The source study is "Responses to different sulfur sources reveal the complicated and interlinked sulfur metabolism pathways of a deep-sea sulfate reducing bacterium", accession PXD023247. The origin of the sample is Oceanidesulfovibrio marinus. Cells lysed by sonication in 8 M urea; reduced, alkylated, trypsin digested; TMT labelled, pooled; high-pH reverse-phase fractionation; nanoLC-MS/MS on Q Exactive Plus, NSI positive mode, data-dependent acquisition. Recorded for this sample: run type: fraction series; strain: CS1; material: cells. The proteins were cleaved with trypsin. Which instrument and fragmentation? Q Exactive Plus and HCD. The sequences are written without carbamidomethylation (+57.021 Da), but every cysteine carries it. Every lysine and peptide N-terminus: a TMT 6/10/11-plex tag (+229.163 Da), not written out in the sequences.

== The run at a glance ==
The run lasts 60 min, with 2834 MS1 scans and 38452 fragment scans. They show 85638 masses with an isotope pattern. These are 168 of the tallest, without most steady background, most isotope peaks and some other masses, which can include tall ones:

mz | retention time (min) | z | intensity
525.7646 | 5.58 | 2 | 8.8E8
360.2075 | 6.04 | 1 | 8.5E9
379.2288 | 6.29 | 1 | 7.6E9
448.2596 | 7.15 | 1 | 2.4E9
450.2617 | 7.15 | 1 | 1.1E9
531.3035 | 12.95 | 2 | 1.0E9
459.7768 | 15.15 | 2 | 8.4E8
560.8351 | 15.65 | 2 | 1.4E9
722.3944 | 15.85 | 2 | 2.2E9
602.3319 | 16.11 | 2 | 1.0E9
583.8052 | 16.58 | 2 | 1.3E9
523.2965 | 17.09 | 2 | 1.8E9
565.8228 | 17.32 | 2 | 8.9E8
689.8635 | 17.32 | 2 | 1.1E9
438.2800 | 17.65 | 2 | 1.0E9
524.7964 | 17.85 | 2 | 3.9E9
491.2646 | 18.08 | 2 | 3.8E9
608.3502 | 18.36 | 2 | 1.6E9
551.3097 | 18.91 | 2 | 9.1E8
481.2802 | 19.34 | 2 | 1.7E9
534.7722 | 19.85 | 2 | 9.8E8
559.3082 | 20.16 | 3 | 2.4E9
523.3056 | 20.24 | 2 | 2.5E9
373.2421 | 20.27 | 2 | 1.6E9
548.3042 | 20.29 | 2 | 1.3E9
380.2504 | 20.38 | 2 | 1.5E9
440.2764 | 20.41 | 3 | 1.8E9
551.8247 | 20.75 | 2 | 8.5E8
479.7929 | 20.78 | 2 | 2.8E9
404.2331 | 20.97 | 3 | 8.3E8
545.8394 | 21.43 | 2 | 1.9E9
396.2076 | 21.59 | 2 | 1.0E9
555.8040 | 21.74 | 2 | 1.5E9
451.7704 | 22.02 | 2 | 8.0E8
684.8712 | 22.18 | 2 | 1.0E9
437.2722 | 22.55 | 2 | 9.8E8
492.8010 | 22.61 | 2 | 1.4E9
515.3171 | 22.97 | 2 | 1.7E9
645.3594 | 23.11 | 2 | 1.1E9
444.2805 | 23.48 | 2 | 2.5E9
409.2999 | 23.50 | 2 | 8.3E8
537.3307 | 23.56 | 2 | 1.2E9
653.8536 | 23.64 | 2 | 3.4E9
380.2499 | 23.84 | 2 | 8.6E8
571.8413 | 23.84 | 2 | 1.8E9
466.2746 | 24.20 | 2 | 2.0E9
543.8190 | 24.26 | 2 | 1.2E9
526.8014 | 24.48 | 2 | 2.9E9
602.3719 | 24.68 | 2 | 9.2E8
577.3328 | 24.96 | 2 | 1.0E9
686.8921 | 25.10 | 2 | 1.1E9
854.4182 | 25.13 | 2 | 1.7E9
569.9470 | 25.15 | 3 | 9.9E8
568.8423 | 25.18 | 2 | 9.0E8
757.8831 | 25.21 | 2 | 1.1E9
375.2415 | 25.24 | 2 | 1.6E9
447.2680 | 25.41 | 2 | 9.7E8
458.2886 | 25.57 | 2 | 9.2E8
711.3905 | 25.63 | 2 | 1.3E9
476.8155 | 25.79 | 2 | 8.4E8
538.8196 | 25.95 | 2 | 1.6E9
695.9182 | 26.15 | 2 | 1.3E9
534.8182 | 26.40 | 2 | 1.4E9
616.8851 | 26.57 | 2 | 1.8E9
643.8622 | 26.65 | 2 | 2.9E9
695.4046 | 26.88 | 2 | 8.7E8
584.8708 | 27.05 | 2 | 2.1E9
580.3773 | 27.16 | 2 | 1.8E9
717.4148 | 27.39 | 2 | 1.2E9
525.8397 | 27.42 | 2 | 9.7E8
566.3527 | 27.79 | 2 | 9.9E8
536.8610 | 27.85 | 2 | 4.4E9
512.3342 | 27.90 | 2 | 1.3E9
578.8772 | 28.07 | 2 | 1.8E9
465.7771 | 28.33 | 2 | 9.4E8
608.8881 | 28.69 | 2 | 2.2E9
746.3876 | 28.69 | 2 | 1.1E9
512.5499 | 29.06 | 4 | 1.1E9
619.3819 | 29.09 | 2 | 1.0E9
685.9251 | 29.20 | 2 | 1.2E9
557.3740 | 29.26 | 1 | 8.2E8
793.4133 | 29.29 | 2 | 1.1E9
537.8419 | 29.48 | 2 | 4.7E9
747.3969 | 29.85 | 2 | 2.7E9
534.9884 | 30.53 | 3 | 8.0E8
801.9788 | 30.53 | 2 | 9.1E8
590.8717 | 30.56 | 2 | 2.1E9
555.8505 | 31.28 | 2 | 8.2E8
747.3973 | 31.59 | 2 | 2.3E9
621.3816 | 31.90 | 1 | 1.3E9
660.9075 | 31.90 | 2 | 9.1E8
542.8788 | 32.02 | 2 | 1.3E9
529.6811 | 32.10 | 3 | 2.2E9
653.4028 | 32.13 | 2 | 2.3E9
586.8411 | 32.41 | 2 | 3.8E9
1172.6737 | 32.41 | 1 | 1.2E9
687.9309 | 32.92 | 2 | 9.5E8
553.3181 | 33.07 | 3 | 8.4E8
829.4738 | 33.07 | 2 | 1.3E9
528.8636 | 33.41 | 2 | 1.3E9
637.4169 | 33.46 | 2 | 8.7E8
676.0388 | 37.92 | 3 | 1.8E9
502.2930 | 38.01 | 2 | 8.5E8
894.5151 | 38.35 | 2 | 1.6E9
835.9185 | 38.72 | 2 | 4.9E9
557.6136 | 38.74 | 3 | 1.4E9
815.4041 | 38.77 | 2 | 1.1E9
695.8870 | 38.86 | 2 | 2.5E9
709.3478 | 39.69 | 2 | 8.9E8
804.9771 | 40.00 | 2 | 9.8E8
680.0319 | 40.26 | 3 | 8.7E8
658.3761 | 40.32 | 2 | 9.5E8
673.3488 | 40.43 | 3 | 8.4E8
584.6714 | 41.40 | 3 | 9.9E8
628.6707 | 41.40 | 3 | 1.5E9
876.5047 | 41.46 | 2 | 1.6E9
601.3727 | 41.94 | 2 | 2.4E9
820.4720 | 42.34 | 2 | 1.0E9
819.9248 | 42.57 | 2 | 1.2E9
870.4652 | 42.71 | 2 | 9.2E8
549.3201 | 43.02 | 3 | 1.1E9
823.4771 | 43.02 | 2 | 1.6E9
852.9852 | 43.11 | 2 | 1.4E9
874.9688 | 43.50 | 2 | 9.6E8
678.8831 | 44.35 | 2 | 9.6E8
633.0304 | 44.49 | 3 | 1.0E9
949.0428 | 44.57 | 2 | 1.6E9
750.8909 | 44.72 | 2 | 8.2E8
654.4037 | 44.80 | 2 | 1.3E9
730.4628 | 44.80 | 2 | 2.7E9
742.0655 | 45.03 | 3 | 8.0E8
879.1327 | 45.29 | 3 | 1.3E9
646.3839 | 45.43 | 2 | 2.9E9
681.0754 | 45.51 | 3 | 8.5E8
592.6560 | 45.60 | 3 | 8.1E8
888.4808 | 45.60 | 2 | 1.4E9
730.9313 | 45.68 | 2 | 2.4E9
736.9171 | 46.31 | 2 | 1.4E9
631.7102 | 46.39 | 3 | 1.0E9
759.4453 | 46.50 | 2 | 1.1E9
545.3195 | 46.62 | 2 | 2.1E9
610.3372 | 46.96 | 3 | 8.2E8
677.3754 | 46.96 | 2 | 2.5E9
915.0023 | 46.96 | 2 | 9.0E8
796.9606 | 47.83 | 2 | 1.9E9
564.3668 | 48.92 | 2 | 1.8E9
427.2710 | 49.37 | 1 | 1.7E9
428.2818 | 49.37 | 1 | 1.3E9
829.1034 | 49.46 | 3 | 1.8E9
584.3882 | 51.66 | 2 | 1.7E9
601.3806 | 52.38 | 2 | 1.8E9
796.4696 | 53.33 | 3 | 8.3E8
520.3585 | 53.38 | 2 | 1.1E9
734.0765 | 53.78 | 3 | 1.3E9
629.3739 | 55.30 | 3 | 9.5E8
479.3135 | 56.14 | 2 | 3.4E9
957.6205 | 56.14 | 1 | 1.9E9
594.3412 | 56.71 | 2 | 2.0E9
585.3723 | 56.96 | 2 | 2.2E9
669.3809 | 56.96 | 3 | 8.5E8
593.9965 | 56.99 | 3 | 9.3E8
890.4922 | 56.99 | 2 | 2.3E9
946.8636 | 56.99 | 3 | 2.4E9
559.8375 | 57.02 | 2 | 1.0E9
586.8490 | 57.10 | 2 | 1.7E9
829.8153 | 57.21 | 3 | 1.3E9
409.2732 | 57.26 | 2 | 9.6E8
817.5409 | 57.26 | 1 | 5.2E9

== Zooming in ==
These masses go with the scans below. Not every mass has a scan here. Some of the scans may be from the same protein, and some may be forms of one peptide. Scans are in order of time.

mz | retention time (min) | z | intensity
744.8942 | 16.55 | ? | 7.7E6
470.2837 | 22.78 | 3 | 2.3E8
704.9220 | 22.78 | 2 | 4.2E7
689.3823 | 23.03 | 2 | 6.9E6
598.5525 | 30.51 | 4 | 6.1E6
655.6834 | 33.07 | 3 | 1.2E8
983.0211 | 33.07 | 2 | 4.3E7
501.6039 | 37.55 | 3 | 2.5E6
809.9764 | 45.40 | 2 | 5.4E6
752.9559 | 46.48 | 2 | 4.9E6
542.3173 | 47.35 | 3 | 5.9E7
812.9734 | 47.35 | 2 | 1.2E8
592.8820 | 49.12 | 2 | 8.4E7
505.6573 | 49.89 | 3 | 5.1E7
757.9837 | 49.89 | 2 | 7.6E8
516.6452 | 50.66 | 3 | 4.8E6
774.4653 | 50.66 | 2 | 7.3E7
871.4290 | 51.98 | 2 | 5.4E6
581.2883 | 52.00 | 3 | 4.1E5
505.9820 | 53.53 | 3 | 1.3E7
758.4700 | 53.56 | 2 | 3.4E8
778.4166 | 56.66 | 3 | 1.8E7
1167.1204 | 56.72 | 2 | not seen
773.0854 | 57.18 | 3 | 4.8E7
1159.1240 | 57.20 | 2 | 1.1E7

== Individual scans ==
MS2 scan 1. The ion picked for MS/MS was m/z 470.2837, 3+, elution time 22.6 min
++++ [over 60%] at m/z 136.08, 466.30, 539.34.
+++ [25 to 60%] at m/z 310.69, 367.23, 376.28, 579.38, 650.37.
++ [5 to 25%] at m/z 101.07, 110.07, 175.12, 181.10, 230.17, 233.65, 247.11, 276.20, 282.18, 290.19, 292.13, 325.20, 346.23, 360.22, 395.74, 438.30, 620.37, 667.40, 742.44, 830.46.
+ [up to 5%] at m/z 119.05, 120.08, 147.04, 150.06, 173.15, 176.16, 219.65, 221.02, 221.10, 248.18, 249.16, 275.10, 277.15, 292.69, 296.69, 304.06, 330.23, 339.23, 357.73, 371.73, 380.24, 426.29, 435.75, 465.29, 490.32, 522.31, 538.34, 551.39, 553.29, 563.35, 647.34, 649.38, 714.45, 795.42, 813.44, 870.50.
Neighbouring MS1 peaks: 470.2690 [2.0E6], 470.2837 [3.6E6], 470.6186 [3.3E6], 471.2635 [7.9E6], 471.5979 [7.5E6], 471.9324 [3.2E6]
Proposed sequence: HVLYQYK
Confidence: 99%
From: Uncharacterized protein (DQK91_02230, A0A6P1ZN31)
Assigned peaks: y1 at 376.28; y2 at 539.34; y3 at 667.40; y4 at 830.46; b1 at 367.23; b2 at 466.30; b2^2+ at 233.65; b3 at 579.38; b3^2+ at 290.19; b4 at 742.44; b4^2+ at 371.73; b5 at 870.50; b5^2+ at 435.75; y2-NH3 at 522.31; y3-H2O at 649.38; y3-NH3 at 650.37; y4-NH3 at 813.44; a1 at 339.23; a2 at 438.30; a3 at 551.39; a4 at 714.45; LY-CO internal at 249.16; LY internal at 277.15; YQ internal at 292.13; immonium Q at 101.07; immonium H at 110.07; immonium Y at 136.08; intact tag at 230.17

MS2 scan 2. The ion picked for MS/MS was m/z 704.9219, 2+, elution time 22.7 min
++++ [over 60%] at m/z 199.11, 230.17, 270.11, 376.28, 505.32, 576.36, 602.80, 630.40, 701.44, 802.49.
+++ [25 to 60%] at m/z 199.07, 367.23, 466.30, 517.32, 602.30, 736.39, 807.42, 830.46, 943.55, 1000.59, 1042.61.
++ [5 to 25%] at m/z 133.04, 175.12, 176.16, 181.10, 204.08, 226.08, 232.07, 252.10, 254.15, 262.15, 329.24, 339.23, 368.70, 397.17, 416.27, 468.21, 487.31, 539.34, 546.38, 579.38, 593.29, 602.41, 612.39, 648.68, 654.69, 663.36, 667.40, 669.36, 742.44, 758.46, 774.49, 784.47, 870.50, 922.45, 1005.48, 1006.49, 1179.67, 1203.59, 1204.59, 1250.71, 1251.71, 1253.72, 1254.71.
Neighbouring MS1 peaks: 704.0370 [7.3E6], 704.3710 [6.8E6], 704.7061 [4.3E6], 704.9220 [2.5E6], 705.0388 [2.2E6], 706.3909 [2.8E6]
Same neutral mass as scan 1, in a different charge state and at about the same time. Shared peaks include scan 1's b2, b3, b4, b5, y1, y2, y3 and y4.
Proposed sequence: HVLYQYK
Confidence: 99%
From: Uncharacterized protein (DQK91_02230, A0A6P1ZN31)
Assigned peaks: y1 at 376.28; y2 at 539.34; y3 at 667.40; y4 at 830.46; y5 at 943.55; y6 at 1042.61; b1 at 367.23; b2 at 466.30; b3 at 579.38; b4 at 742.44; b5 at 870.50; a1 at 339.23; intact tag at 230.17

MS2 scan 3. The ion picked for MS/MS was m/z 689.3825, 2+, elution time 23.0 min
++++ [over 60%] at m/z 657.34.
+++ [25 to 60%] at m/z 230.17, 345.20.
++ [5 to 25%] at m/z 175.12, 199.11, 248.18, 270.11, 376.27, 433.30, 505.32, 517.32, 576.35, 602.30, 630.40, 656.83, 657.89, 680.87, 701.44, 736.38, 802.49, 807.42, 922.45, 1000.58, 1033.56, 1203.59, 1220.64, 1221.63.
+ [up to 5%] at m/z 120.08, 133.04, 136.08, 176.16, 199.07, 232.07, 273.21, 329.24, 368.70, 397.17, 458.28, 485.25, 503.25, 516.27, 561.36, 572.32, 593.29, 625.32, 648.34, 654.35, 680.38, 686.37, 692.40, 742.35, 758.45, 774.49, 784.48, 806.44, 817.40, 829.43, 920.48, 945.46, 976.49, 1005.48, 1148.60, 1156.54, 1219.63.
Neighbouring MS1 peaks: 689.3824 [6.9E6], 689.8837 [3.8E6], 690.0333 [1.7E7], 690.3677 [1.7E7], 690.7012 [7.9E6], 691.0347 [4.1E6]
Proposed sequence: N(deam)LNNMQGK
Confidence: 99%
From: Uncharacterized protein (DQK91_02230, A0A6P1ZN31)
Assigned peaks: y1 at 376.27; y2 at 433.30; y3 at 561.36; y4 at 692.40; y5 at 806.44; y6 at 920.48; y7 at 1033.56; b1 at 345.20; b2 at 458.28; b3 at 572.32; b4 at 686.37; b5 at 817.40; b6 at 945.46; precursor-H2O^2+ at 680.38; precursor-NH3^2+ at 680.87; intact tag at 230.17

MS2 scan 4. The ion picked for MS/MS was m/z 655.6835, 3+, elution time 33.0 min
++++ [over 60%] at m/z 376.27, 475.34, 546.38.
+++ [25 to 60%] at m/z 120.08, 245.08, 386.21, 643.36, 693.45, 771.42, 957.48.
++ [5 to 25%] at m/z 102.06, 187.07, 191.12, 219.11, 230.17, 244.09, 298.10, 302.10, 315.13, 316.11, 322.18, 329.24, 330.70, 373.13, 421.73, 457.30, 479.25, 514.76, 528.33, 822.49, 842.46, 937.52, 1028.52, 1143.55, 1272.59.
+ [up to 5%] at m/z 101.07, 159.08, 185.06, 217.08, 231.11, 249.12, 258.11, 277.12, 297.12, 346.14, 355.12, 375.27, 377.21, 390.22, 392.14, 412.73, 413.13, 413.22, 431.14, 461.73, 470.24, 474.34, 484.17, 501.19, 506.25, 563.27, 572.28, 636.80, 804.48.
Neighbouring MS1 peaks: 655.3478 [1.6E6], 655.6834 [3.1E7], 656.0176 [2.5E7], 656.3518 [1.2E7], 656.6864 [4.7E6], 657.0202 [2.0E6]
Proposed sequence: VQADQADADEFAVK
Confidence: 99%
From: aminomethyltransferase (gcvT, A0A6P1ZJM9)
Assigned peaks: y1 at 376.27; y2 at 475.34; y3 at 546.38; y4 at 693.45; y5 at 822.49; y6 at 937.52; b1 at 329.24; b2 at 457.30; b3 at 528.33; b4 at 643.36; b5 at 771.42; b6 at 842.46; b7 at 957.48; b8 at 1028.52; b9 at 1143.55; b10 at 1272.59; y5-H2O at 804.48; AD-CO internal at 159.08; AD internal at 187.07; FA-CO internal at 191.12; DE-CO internal at 217.08; FA internal at 219.11; DQ internal at 244.09; DE internal at 245.08; EF-CO internal at 249.12; ADA internal at 258.11; EF internal at 277.12; ADE-H2O internal at 298.10; DAD internal at 302.10; QAD internal at 315.13; ADE internal at 316.11; ADAD internal at 373.13; DEF internal at 392.14; DADE internal at 431.14; immonium Q at 101.07; immonium E at 102.06; immonium F at 120.08; intact tag at 230.17

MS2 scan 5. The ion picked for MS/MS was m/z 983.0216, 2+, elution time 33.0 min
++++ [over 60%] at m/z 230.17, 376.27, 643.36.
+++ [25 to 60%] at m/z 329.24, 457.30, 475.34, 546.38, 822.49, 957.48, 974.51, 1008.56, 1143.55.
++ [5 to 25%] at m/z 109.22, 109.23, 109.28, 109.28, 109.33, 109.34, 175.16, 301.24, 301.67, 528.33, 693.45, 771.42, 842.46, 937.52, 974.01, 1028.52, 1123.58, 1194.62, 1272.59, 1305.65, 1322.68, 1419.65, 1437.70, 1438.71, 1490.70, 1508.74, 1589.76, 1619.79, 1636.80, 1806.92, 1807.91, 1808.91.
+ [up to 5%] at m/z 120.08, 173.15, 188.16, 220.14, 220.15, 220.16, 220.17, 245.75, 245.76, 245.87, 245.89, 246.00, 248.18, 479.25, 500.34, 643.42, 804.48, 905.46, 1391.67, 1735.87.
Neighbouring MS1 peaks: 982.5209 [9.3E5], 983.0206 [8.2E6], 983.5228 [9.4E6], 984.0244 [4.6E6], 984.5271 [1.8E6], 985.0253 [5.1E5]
Same neutral mass as scan 4, in a different charge state and at about the same time. Recurring here: that scan's b9, b10, y1, y2, y3, y4, y5 and y6.
Proposed sequence: VQADQADADEFAVK
Confidence: 99%
From: aminomethyltransferase (gcvT, A0A6P1ZJM9)
Assigned peaks: y1 at 376.27; y2 at 475.34; y3 at 546.38; y4 at 693.45; y5 at 822.49; y6 at 937.52; y7 at 1008.56; y8 at 1123.58; y9 at 1194.62; y10 at 1322.68; y11 at 1437.70; y12 at 1508.74; y13 at 1636.80; b1 at 329.24; b2 at 457.30; b3 at 528.33; b4 at 643.36; b5 at 771.42; b6 at 842.46; b7 at 957.48; b8 at 1028.52; b9 at 1143.55; b10 at 1272.59; b11 at 1419.65; b12 at 1490.70; b13 at 1589.76; y5-H2O at 804.48; y10-NH3 at 1305.65; y13-NH3 at 1619.79; a1 at 301.24; a3 at 500.34; a11 at 1391.67; precursor-H2O^2+ at 974.01; precursor-NH3^2+ at 974.51; immonium F at 120.08; intact tag at 230.17; y11 M+1 at 1438.71

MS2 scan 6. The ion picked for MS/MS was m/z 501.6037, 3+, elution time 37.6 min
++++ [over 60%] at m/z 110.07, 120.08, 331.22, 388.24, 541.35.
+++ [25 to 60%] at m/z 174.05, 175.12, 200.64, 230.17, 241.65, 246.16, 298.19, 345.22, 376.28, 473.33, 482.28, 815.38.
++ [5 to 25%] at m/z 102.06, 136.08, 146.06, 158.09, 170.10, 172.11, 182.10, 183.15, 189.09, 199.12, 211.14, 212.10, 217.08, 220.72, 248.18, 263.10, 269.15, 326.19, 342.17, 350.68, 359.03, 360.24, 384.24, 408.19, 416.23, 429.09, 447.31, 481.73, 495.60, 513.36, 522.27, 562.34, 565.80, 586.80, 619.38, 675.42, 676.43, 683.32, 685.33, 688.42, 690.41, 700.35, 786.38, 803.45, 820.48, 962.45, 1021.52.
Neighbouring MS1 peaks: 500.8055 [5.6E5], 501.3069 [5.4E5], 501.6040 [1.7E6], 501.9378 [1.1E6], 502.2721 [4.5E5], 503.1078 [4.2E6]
Proposed sequence: TPLFDW(diox)HVAR
Confidence: 90%
From: aminomethyltransferase (gcvT, A0A6P1ZJM9)
Assigned peaks: y1 at 175.12; y2 at 246.16; y3 at 345.22; y4 at 482.28; y4^2+ at 241.65; y5 at 700.35; y5^2+ at 350.68; y6 at 815.38; y6^2+ at 408.19; y7 at 962.45; y7^2+ at 481.73; y9^2+ at 586.80; b1 at 331.22; b3 at 541.35; b4 at 688.42; b5 at 803.45; b6 at 1021.52; y1-NH3 at 158.09; y5-NH3 at 683.32; y5-NH3^2+ at 342.17; a3 at 513.36; precursor-H2O^3+ at 495.60; PL-CO internal at 183.15; PL internal at 211.14; FD internal at 263.10; immonium H at 110.07; immonium F at 120.08; intact tag at 230.17

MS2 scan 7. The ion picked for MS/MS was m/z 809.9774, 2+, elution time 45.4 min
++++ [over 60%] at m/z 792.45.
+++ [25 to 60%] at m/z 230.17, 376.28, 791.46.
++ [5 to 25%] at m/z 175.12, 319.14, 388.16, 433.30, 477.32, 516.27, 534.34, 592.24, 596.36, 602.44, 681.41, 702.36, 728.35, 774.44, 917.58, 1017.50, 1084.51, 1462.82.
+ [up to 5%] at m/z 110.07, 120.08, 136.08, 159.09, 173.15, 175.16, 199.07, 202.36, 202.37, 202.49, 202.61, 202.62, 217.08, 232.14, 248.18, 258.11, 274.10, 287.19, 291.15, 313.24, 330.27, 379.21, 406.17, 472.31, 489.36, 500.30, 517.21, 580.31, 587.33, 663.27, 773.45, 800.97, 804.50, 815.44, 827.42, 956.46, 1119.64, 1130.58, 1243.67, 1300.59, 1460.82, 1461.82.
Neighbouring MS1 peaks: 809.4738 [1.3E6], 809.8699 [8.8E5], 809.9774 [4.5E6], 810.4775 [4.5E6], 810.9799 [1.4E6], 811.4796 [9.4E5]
Proposed sequence: GGGVSDISDLLK
Confidence: 99%
From: Uncharacterized protein (DQK91_02230, A0A6P1ZN31)
Assigned peaks: y1 at 376.28; y2 at 489.36; y3 at 602.44; y5 at 804.50; y6 at 917.58; y8 at 1119.64; b1 at 287.19; b4 at 500.30; b5 at 587.33; b6 at 702.36; b7 at 815.44; b9 at 1017.50; b10 at 1130.58; b11 at 1243.67; a4 at 472.31; precursor-H2O^2+ at 800.97; intact tag at 230.17

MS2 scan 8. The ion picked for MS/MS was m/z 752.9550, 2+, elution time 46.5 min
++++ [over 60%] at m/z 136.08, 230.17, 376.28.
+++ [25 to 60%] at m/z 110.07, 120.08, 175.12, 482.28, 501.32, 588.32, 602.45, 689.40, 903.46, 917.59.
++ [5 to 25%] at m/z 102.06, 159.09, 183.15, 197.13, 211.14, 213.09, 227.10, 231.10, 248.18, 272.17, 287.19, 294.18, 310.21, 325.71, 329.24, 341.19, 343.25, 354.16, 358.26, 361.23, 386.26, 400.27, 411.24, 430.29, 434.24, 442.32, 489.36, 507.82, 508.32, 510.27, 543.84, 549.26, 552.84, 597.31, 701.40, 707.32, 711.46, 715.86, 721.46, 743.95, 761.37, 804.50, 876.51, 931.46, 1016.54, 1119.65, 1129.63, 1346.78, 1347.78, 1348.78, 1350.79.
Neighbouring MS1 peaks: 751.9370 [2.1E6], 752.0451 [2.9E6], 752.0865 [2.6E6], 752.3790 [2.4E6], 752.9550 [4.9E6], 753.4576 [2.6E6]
Relative to scan 7, the neutral mass is about 114.04 Da lighter. Shared peaks include that scan's b1, y1, y2, y3, y5, y6 and y8. Moved by the same mass: that scan's b4 to 386.26 (b2 here), b6 to 588.32 (b4 here), b7 to 701.40 (b5 here), b9 to 903.46 (b7 here), b10 to 1016.54 (b8 here).
Proposed sequence: GVSDISDLLK
Confidence: 99%
From: Uncharacterized protein (DQK91_02230, A0A6P1ZN31)
Assigned peaks: y1 at 376.28; y2 at 489.36; y3 at 602.45; y5 at 804.50; y6 at 917.59; y8 at 1119.65; b1 at 287.19; b2 at 386.26; b4 at 588.32; b5 at 701.40; b7 at 903.46; b8 at 1016.54; b9 at 1129.63; a2 at 358.26; precursor-H2O^2+ at 743.95; intact tag at 230.17

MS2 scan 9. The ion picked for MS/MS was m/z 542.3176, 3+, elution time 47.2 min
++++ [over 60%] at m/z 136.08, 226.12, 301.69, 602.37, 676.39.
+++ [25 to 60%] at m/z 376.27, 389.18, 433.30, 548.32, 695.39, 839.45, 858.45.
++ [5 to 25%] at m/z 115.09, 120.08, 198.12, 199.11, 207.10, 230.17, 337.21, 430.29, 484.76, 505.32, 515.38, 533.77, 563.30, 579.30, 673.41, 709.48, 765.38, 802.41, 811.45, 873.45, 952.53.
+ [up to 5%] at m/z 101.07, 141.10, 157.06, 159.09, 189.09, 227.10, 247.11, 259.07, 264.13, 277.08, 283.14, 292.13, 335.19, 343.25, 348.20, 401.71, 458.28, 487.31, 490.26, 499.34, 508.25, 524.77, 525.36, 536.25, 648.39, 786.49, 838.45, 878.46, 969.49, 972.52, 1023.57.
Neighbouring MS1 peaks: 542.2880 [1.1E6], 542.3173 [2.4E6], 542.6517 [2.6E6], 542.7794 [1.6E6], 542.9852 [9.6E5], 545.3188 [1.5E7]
Proposed sequence: GFELYIAPEK
Confidence: 99%
From: aminomethyltransferase (gcvT, A0A6P1ZJM9)
Assigned peaks: y1 at 376.27; y2 at 505.32; y3 at 602.37; y3^2+ at 301.69; y4 at 673.41; y4^2+ at 337.21; y5 at 786.49; b3 at 563.30; b4 at 676.39; b5 at 839.45; b6 at 952.53; b7 at 1023.57; y2-H2O at 487.31; a4 at 648.39; a5 at 811.45; PE-CO internal at 199.11; PE internal at 227.10; immonium F at 120.08; immonium Y at 136.08; intact tag at 230.17

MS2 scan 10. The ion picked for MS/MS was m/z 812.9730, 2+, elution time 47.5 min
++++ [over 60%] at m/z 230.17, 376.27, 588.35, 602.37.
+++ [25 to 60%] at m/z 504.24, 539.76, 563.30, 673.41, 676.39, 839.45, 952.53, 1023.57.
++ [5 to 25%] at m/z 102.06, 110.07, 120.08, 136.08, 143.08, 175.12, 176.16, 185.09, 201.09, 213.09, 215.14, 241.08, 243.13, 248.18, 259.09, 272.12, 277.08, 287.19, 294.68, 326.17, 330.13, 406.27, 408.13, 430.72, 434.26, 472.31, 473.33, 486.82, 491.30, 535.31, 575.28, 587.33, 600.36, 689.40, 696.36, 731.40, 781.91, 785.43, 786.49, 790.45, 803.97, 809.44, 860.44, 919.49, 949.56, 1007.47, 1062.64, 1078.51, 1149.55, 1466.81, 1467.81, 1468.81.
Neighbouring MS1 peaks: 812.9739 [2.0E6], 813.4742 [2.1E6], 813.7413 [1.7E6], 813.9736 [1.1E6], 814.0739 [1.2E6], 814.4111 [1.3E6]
Same neutral mass as scan 9, at another charge and at about the same time. Recurring here: scan 9's b4, b5, b6, b7, y1, y3, y4 and y5.
Proposed sequence: GFELYIAPEK
Confidence: 99%
From: aminomethyltransferase (gcvT, A0A6P1ZJM9)
Assigned peaks: y1 at 376.27; y3 at 602.37; y4 at 673.41; y5 at 786.49; y6 at 949.56; y7 at 1062.64; b1 at 287.19; b2 at 434.26; b3 at 563.30; b4 at 676.39; b5 at 839.45; b6 at 952.53; b7 at 1023.57; y8-H2O^2+ at 587.33; a2 at 406.27; a3 at 535.31; precursor-H2O^2+ at 803.97; immonium E at 102.06; immonium F at 120.08; immonium Y at 136.08; intact tag at 230.17
Likely interfering peptide: EQLMEM(ox)AAEELETTPDK (3+), giving y2 at 491.30; y3 at 588.35; b3 at 600.36; y4 at 689.40; b4 at 731.40; y5 at 790.45; b5 at 860.44; y6 at 919.49; b6 at 1007.47; b7 at 1078.51; b8 at 1149.55

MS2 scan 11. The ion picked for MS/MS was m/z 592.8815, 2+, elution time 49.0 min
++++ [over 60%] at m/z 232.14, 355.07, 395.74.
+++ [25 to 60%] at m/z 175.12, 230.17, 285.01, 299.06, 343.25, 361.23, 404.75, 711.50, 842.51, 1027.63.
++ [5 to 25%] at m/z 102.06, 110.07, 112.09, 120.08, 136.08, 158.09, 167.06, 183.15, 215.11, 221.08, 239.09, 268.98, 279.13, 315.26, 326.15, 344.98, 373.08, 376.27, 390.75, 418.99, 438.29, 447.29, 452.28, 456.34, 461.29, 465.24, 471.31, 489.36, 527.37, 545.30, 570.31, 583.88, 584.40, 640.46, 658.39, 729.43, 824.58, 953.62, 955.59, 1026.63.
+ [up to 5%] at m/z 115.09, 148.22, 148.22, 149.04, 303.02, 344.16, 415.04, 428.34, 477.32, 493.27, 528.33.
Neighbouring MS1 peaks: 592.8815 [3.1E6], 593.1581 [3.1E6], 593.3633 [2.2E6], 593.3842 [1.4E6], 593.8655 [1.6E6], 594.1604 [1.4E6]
Proposed sequence: LIALALEGR
Confidence: 99%
From: aminomethyltransferase (gcvT, A0A6P1ZJM9)
Assigned peaks: y1 at 175.12; y2 at 232.14; y5 at 545.30; y6 at 658.39; y7 at 729.43; y8 at 842.51; b1 at 343.25; b2 at 456.34; b3 at 527.37; b4 at 640.46; b5 at 711.50; b6 at 824.58; b7 at 953.62; y1-NH3 at 158.09; y2-NH3 at 215.11; y3-NH3 at 344.16; a1 at 315.26; a2 at 428.34; precursor-H2O^2+ at 583.88; immonium E at 102.06; immonium R-NH3 at 112.09; intact tag at 230.17

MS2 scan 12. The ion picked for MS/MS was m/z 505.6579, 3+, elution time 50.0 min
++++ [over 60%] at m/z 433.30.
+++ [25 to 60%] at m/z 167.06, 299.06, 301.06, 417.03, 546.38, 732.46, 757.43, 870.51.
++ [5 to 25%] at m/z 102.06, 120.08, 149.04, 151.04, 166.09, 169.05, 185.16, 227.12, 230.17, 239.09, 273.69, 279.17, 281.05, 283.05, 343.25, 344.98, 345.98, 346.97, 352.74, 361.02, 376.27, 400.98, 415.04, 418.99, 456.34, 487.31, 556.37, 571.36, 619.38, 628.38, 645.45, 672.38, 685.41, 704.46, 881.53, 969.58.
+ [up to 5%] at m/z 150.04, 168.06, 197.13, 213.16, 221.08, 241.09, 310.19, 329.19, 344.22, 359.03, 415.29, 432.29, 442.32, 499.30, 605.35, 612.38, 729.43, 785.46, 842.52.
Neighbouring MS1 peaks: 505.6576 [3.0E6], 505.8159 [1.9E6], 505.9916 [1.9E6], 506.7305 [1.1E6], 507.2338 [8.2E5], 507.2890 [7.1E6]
Proposed sequence: LIN(deam)GELVLGK
Confidence: 99%
From: Uncharacterized protein (DQK91_02230, A0A6P1ZN31)
Assigned peaks: y1 at 376.27; y2 at 433.30; y3 at 546.38; y3^2+ at 273.69; y4 at 645.45; b1 at 343.25; b2 at 456.34; b3 at 571.36; b4 at 628.38; b5 at 757.43; b6 at 870.51; b7 at 969.58; y2-H2O at 415.29; a5 at 729.43; a6 at 842.52; LV-CO internal at 185.16; LV internal at 213.16; immonium E at 102.06; intact tag at 230.17

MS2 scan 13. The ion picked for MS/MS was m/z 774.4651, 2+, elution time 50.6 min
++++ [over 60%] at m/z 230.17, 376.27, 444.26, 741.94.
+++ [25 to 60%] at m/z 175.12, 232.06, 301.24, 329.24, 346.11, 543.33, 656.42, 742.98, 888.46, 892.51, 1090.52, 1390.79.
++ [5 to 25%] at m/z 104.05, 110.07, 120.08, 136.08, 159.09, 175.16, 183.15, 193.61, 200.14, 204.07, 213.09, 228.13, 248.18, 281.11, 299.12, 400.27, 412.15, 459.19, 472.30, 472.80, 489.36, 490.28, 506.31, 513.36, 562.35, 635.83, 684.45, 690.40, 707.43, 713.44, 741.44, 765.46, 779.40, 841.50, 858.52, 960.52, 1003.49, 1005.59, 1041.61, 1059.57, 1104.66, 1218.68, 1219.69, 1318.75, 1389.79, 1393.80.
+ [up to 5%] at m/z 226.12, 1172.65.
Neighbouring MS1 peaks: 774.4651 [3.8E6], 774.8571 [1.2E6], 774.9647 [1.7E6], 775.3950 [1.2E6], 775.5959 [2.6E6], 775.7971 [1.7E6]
Proposed sequence: VDVIGQW(diox)LK
Confidence: 90%
From: aminomethyltransferase (gcvT, A0A6P1ZJM9)
Assigned peaks: y1 at 376.27; y2 at 489.36; y3 at 707.43; y5 at 892.51; y6 at 1005.59; y7 at 1104.66; y8 at 1219.69; b1 at 329.24; b2 at 444.26; b3 at 543.33; b4 at 656.42; b5 at 713.44; b6 at 841.50; b7 at 1059.57; b8 at 1172.65; y3-NH3 at 690.40; a1 at 301.24; precursor-H2O^2+ at 765.46; immonium W at 159.09; intact tag at 230.17

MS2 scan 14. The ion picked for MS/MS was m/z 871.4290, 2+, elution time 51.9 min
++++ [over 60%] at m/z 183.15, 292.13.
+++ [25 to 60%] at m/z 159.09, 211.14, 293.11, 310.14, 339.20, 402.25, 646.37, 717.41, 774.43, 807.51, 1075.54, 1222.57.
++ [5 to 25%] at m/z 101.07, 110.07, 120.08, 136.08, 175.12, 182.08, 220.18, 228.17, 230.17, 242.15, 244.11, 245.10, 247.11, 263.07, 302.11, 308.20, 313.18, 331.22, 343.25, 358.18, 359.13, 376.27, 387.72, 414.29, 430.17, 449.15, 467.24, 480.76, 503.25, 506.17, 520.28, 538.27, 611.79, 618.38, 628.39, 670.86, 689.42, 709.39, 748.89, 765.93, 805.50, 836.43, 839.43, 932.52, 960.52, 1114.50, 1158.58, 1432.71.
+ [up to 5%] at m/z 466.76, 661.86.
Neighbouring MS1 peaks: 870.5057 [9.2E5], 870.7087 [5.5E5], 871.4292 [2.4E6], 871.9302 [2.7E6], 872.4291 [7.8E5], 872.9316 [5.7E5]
Proposed sequence: TAPFAGWDM(ox)PIQY
Confidence: 99%
From: aminomethyltransferase (gcvT, A0A6P1ZJM9)
Assigned peaks: y1 at 182.08; y2 at 310.14; y4 at 520.28; b1 at 331.22; b2 at 402.25; b4 at 646.37; b5 at 717.41; b6 at 774.43; b7 at 960.52; b8 at 1075.54; b9 at 1222.57; b11 at 1432.71; y2-H2O at 292.13; y2-NH3 at 293.11; y4-NH3 at 503.25; b9-CH4SO at 1158.58; a4 at 618.38; a5 at 689.42; a7 at 932.52; precursor-CH4SO^2+ at 839.43; PIQ internal at 339.20; M(ox)PI internal at 358.18; GWD internal at 359.13; AGWD internal at 430.17; WDM(ox) internal at 449.15; GWDM(ox) internal at 506.17; immonium Q at 101.07; immonium F at 120.08; immonium Y at 136.08; immonium W at 159.09; intact tag at 230.17

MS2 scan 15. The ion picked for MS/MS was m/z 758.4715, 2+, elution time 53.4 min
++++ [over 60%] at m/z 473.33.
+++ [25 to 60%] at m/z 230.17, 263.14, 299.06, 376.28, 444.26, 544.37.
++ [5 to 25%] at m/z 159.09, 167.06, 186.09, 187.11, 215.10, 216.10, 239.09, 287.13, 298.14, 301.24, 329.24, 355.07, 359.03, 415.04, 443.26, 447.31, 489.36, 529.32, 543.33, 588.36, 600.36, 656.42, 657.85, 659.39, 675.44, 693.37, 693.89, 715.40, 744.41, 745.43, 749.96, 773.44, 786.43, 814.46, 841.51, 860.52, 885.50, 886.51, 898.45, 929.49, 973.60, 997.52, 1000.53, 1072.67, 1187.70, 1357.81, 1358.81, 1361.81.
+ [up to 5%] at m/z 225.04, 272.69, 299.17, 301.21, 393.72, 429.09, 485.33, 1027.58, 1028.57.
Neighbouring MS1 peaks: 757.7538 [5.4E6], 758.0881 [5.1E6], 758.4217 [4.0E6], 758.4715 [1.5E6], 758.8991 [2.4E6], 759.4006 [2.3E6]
Compared with scan 13, the neutral mass is about 31.99 Da lighter. The peaks in common include scan 13's b1, b2, b3, b4, b6, y1 and y2. Moved by the same mass: that scan's b7 to 1027.58, y3 to 675.44, y5 to 860.52, y6 to 973.60, y7 to 1072.67.
Proposed sequence: VDVIGQWLK
Confidence: 99%
From: aminomethyltransferase (gcvT, A0A6P1ZJM9)
Assigned peaks: y1 at 376.28; y2 at 489.36; y3 at 675.44; y5 at 860.52; y6 at 973.60; y7 at 1072.67; y8 at 1187.70; b1 at 329.24; b2 at 444.26; b3 at 543.33; b4 at 656.42; b6 at 841.51; b7 at 1027.58; a1 at 301.24; precursor-NH3^2+ at 749.96; IGQ internal at 299.17; immonium W at 159.09; intact tag at 230.17

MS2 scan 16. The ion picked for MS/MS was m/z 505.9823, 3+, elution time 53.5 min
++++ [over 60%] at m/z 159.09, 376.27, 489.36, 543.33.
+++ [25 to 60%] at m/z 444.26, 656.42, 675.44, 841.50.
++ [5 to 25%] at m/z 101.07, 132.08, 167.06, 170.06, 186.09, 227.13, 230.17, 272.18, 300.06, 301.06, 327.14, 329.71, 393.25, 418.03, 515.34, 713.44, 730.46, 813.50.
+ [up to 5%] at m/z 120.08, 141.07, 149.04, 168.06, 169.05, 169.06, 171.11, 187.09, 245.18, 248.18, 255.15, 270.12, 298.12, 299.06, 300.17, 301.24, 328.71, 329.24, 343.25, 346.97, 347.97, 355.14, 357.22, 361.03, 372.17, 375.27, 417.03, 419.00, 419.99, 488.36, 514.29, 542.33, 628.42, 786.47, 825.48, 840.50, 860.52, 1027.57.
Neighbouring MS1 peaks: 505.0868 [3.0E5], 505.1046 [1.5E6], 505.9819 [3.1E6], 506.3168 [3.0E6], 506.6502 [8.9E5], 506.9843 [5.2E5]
Same neutral mass as scan 15, in a different charge state and at about the same time. Shared peaks include that scan's b3, b4, b6, b7, y1, y2, y3 and y5.
Proposed sequence: VDVIGQWLK
Confidence: 99%
From: aminomethyltransferase (gcvT, A0A6P1ZJM9)
Assigned peaks: y1 at 376.27; y2 at 489.36; y2^2+ at 245.18; y3 at 675.44; y5 at 860.52; b1 at 329.24; b2 at 444.26; b3 at 543.33; b4 at 656.42; b5 at 713.44; b6 at 841.50; b7 at 1027.57; y3-NH3^2+ at 329.71; y4-NH3 at 786.47; a1 at 301.24; a3 at 515.34; a4 at 628.42; a6 at 813.50; IG internal at 171.11; GQ internal at 186.09; WL-CO internal at 272.18; WL internal at 300.17; GQW internal at 372.17; immonium Q at 101.07; immonium W at 159.09; intact tag at 230.17

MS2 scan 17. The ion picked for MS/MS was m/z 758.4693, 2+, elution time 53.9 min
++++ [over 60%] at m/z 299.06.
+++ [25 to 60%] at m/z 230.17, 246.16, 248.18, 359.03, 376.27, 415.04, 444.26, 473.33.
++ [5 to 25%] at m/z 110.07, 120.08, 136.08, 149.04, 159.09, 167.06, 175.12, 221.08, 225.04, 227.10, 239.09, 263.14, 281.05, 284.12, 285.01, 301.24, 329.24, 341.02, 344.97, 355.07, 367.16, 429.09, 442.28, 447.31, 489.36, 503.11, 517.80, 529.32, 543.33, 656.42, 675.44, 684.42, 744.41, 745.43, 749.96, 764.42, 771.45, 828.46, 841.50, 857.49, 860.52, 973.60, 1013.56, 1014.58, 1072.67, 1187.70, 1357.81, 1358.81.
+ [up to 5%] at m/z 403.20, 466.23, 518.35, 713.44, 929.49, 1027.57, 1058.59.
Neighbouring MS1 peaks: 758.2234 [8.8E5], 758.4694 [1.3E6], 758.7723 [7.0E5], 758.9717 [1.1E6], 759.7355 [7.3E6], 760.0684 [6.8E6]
Same neutral mass as scan 16, in a different charge state and at about the same time. Shared peaks include scan 16's b4, b5, b6, b7, y1, y2, y3 and y5.
Proposed sequence: VDVIGQWLK
Confidence: 99%
From: aminomethyltransferase (gcvT, A0A6P1ZJM9)
Assigned peaks: y1 at 376.27; y2 at 489.36; y3 at 675.44; y5 at 860.52; y6 at 973.60; y7 at 1072.67; y8 at 1187.70; b1 at 329.24; b2 at 444.26; b3 at 543.33; b4 at 656.42; b5 at 713.44; b6 at 841.50; b7 at 1027.57; a1 at 301.24; precursor-NH3^2+ at 749.96; immonium W at 159.09; intact tag at 230.17

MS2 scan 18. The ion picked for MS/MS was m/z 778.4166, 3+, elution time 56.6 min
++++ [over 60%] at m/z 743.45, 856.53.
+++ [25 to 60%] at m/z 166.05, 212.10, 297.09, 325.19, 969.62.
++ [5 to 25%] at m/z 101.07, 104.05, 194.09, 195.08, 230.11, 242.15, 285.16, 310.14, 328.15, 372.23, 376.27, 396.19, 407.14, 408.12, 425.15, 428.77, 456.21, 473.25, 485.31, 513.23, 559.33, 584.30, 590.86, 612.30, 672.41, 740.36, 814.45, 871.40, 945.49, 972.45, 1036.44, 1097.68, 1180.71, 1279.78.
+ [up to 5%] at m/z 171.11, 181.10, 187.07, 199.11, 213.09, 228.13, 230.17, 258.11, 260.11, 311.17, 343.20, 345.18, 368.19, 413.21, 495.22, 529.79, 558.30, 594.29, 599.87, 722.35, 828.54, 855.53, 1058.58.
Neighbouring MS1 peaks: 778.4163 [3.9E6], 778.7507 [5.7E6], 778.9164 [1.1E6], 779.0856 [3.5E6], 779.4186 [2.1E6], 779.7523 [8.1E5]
Proposed sequence: LTDLALIQTVPTEQGVQMM(ox)
Confidence: 95%
From: Uncharacterized protein (DQK91_02230, A0A6P1ZN31)
Assigned peaks: y1 at 166.05; y2 at 297.09; y3 at 425.15; y9 at 1036.44; b3 at 559.33; b4 at 672.41; b5 at 743.45; b6 at 856.53; b7 at 969.62; b8 at 1097.68; y3-H2O at 407.14; y3-NH3 at 408.12; y9-CH4SO at 972.45; b9-H2O at 1180.71; b10-H2O at 1279.78; a6 at 828.54; PT-CO internal at 171.11; PT-H2O internal at 181.10; PT internal at 199.11; QT-H2O internal at 212.10; VQ internal at 228.13; QT internal at 230.11; IQ internal at 242.15; EQ internal at 258.11; QM internal at 260.11; QGV internal at 285.16; PTE-H2O internal at 310.14; IQT-H2O internal at 325.19; PTE internal at 328.15; IQT internal at 343.20; QGVQ internal at 413.21; PTEQ internal at 456.21; PTEQG internal at 513.23; PTEQGV internal at 612.30; immonium Q at 101.07; immonium M at 104.05; intact tag at 230.17

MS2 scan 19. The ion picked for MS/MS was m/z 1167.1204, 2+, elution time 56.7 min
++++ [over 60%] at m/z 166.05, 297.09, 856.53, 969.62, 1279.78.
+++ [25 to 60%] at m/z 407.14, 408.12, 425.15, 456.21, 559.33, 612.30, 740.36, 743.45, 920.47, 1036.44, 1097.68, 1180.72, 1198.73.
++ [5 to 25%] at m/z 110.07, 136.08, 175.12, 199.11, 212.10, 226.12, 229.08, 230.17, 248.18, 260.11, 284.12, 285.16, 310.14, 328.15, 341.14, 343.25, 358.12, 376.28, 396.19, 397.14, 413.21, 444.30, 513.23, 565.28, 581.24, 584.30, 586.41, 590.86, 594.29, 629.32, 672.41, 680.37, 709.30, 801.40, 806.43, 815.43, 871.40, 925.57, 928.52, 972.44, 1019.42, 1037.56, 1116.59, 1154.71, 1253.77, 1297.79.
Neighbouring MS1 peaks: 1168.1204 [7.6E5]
The same neutral mass as scan 18, at another charge and at about the same time. Recurring here: that scan's b5, b6, b7, b8, y1, y2, y3 and y9.
Proposed sequence: LTDLALIQTVPTEQGVQMM(ox)
Confidence: 95%
From: Uncharacterized protein (DQK91_02230, A0A6P1ZN31)
Assigned peaks: y1 at 166.05; y2 at 297.09; y3 at 425.15; y5 at 581.24; y6 at 709.30; y9 at 1036.44; b1 at 343.25; b2 at 444.30; b3 at 559.33; b4 at 672.41; b5 at 743.45; b6 at 856.53; b7 at 969.62; b8 at 1097.68; b9 at 1198.73; b10 at 1297.79; y3-H2O at 407.14; y3-NH3 at 408.12; y9-CH4SO at 972.44; y9-NH3 at 1019.42; b9-H2O at 1180.72; b10-H2O at 1279.78; PT internal at 199.11; QM internal at 260.11; QGV internal at 285.16; PTE-H2O internal at 310.14; PTE internal at 328.15; QGVQ internal at 413.21; PTEQ internal at 456.21; PTEQG internal at 513.23; PTEQGV internal at 612.30; intact tag at 230.17

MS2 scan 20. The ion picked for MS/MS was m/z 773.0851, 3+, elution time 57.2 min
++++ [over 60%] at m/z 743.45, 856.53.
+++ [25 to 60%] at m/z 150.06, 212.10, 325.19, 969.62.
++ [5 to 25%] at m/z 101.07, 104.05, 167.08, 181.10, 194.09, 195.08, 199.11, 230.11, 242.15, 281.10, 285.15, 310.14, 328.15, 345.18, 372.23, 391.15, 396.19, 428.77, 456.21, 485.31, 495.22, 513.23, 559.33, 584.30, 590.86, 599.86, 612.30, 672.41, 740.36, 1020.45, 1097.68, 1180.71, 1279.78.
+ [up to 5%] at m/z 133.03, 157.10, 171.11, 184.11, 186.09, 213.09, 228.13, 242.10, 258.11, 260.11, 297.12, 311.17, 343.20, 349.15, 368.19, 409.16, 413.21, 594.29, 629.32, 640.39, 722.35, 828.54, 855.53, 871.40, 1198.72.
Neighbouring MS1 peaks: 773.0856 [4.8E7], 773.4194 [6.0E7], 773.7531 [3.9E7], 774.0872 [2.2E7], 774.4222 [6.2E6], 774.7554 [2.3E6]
Compared with scan 19, the neutral mass is about 15.99 Da lighter. Shared peaks include that scan's b3, b4, b5, b6, b7, b8 and b9. Shifted by that mass: scan 19's y1 to 150.06, y2 to 281.10, y3 to 409.16, y9 to 1020.45.
Proposed sequence: LTDLALIQTVPTEQGVQMM
Confidence: 99%
From: Uncharacterized protein (DQK91_02230, A0A6P1ZN31)
Assigned peaks: y1 at 150.06; y2 at 281.10; y3 at 409.16; y9 at 1020.45; b3 at 559.33; b4 at 672.41; b5 at 743.45; b6 at 856.53; b7 at 969.62; b8 at 1097.68; b9 at 1198.72; y3-H2O at 391.15; b9-H2O at 1180.71; b10-H2O at 1279.78; a6 at 828.54; GV internal at 157.10; PT-CO internal at 171.11; PT-H2O internal at 181.10; QG internal at 186.09; PT internal at 199.11; QT-H2O internal at 212.10; VQ internal at 228.13; QT internal at 230.11; IQ internal at 242.15; EQ internal at 258.11; QM internal at 260.11; QGV internal at 285.15; PTE-H2O internal at 310.14; IQT-H2O internal at 325.19; PTE internal at 328.15; IQT internal at 343.20; QGVQ internal at 413.21; PTEQ internal at 456.21; PTEQG internal at 513.23; PTEQGV internal at 612.30; immonium Q at 101.07; immonium M at 104.05

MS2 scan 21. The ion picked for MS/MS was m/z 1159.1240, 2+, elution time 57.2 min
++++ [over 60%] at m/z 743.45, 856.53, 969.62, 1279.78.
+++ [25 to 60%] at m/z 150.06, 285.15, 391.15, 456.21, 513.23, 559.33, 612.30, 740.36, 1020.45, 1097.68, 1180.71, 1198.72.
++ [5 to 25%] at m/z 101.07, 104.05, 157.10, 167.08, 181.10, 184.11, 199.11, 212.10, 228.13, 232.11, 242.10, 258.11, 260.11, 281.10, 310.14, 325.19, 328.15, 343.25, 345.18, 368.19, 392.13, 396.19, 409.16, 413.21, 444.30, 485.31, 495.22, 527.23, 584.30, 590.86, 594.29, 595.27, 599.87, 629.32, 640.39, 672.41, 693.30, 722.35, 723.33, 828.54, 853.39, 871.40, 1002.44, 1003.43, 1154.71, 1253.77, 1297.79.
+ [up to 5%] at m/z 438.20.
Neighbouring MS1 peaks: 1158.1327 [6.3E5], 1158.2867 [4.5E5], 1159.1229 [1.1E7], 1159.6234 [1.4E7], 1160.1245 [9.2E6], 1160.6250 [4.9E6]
The same neutral mass as scan 20, at another charge and at about the same time. Recurring here: that scan's b6, b7, b8, b9, y1, y2, y3 and y9.
Proposed sequence: LTDLALIQTVPTEQGVQMM
Confidence: 99%
From: Uncharacterized protein (DQK91_02230, A0A6P1ZN31)
Assigned peaks: y1 at 150.06; y2 at 281.10; y3 at 409.16; y6 at 693.30; y9 at 1020.45; b1 at 343.25; b2 at 444.30; b3 at 559.33; b4 at 672.41; b5 at 743.45; b6 at 856.53; b7 at 969.62; b8 at 1097.68; b9 at 1198.72; b10 at 1297.79; y3-H2O at 391.15; y3-NH3 at 392.13; y9-H2O at 1002.44; y9-NH3 at 1003.43; b9-H2O at 1180.71; b10-H2O at 1279.78; a6 at 828.54; GV internal at 157.10; PT-H2O internal at 181.10; PT internal at 199.11; VQ internal at 228.13; QM-CO internal at 232.11; EQ internal at 258.11; QM internal at 260.11; QGV internal at 285.15; PTE-H2O internal at 310.14; PTE internal at 328.15; QGVQ internal at 413.21; PTEQ internal at 456.21; PTEQG internal at 513.23; PTEQGV internal at 612.30; immonium Q at 101.07; immonium M at 104.05

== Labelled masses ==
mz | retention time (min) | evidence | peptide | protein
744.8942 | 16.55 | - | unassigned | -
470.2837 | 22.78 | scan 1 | HVLYQYK | Uncharacterized protein (A0A6P1ZN31)
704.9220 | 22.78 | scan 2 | HVLYQYK | Uncharacterized protein (A0A6P1ZN31)
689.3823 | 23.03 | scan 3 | N(deam)LNNMQGK | Uncharacterized protein (A0A6P1ZN31)
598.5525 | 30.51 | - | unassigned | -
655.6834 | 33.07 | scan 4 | VQADQADADEFAVK | gcvT
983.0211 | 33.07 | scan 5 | VQADQADADEFAVK | gcvT
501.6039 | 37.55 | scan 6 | TPLFDW(diox)HVAR | gcvT
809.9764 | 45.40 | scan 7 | GGGVSDISDLLK | Uncharacterized protein (A0A6P1ZN31)
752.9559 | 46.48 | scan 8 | GVSDISDLLK | Uncharacterized protein (A0A6P1ZN31)
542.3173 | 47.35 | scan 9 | GFELYIAPEK | gcvT
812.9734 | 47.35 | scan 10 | GFELYIAPEK | gcvT
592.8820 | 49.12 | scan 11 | LIALALEGR | gcvT
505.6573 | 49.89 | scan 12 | LIN(deam)GELVLGK | Uncharacterized protein (A0A6P1ZN31)
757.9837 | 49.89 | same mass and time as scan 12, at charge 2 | LIN(deam)GELVLGK | Uncharacterized protein (A0A6P1ZN31)
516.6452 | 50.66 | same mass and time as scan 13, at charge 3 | VDVIGQW(diox)LK | gcvT
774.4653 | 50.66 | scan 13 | VDVIGQW(diox)LK | gcvT
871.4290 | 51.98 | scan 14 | TAPFAGWDM(ox)PIQY | gcvT
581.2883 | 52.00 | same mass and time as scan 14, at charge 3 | TAPFAGWDM(ox)PIQY | gcvT
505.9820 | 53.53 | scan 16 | VDVIGQWLK | gcvT
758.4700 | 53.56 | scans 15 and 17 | VDVIGQWLK | gcvT
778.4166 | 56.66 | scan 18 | LTDLALIQTVPTEQGVQMM(ox) | Uncharacterized protein (A0A6P1ZN31)
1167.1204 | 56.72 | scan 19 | LTDLALIQTVPTEQGVQMM(ox) | Uncharacterized protein (A0A6P1ZN31)
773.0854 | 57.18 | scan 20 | LTDLALIQTVPTEQGVQMM | Uncharacterized protein (A0A6P1ZN31)
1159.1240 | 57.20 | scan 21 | LTDLALIQTVPTEQGVQMM | Uncharacterized protein (A0A6P1ZN31)

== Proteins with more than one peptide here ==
- Scans 1, 2, 3, 7, 8, 12, 18, 19, 20 and 21: 6 peptides of Uncharacterized protein (DQK91_02230, A0A6P1ZN31). These scans cover residues 10-19, 27-45, 65-71 and 98-117 of its 118 residues.
- Scans 4, 5, 6, 9, 10, 11, 13, 14, 15, 16 and 17: 6 peptides of aminomethyltransferase (gcvT, A0A6P1ZJM9). These scans cover residues 7-16, 20-32, 119-127, 198-207, 279-287 and 325-338 of its 364 residues.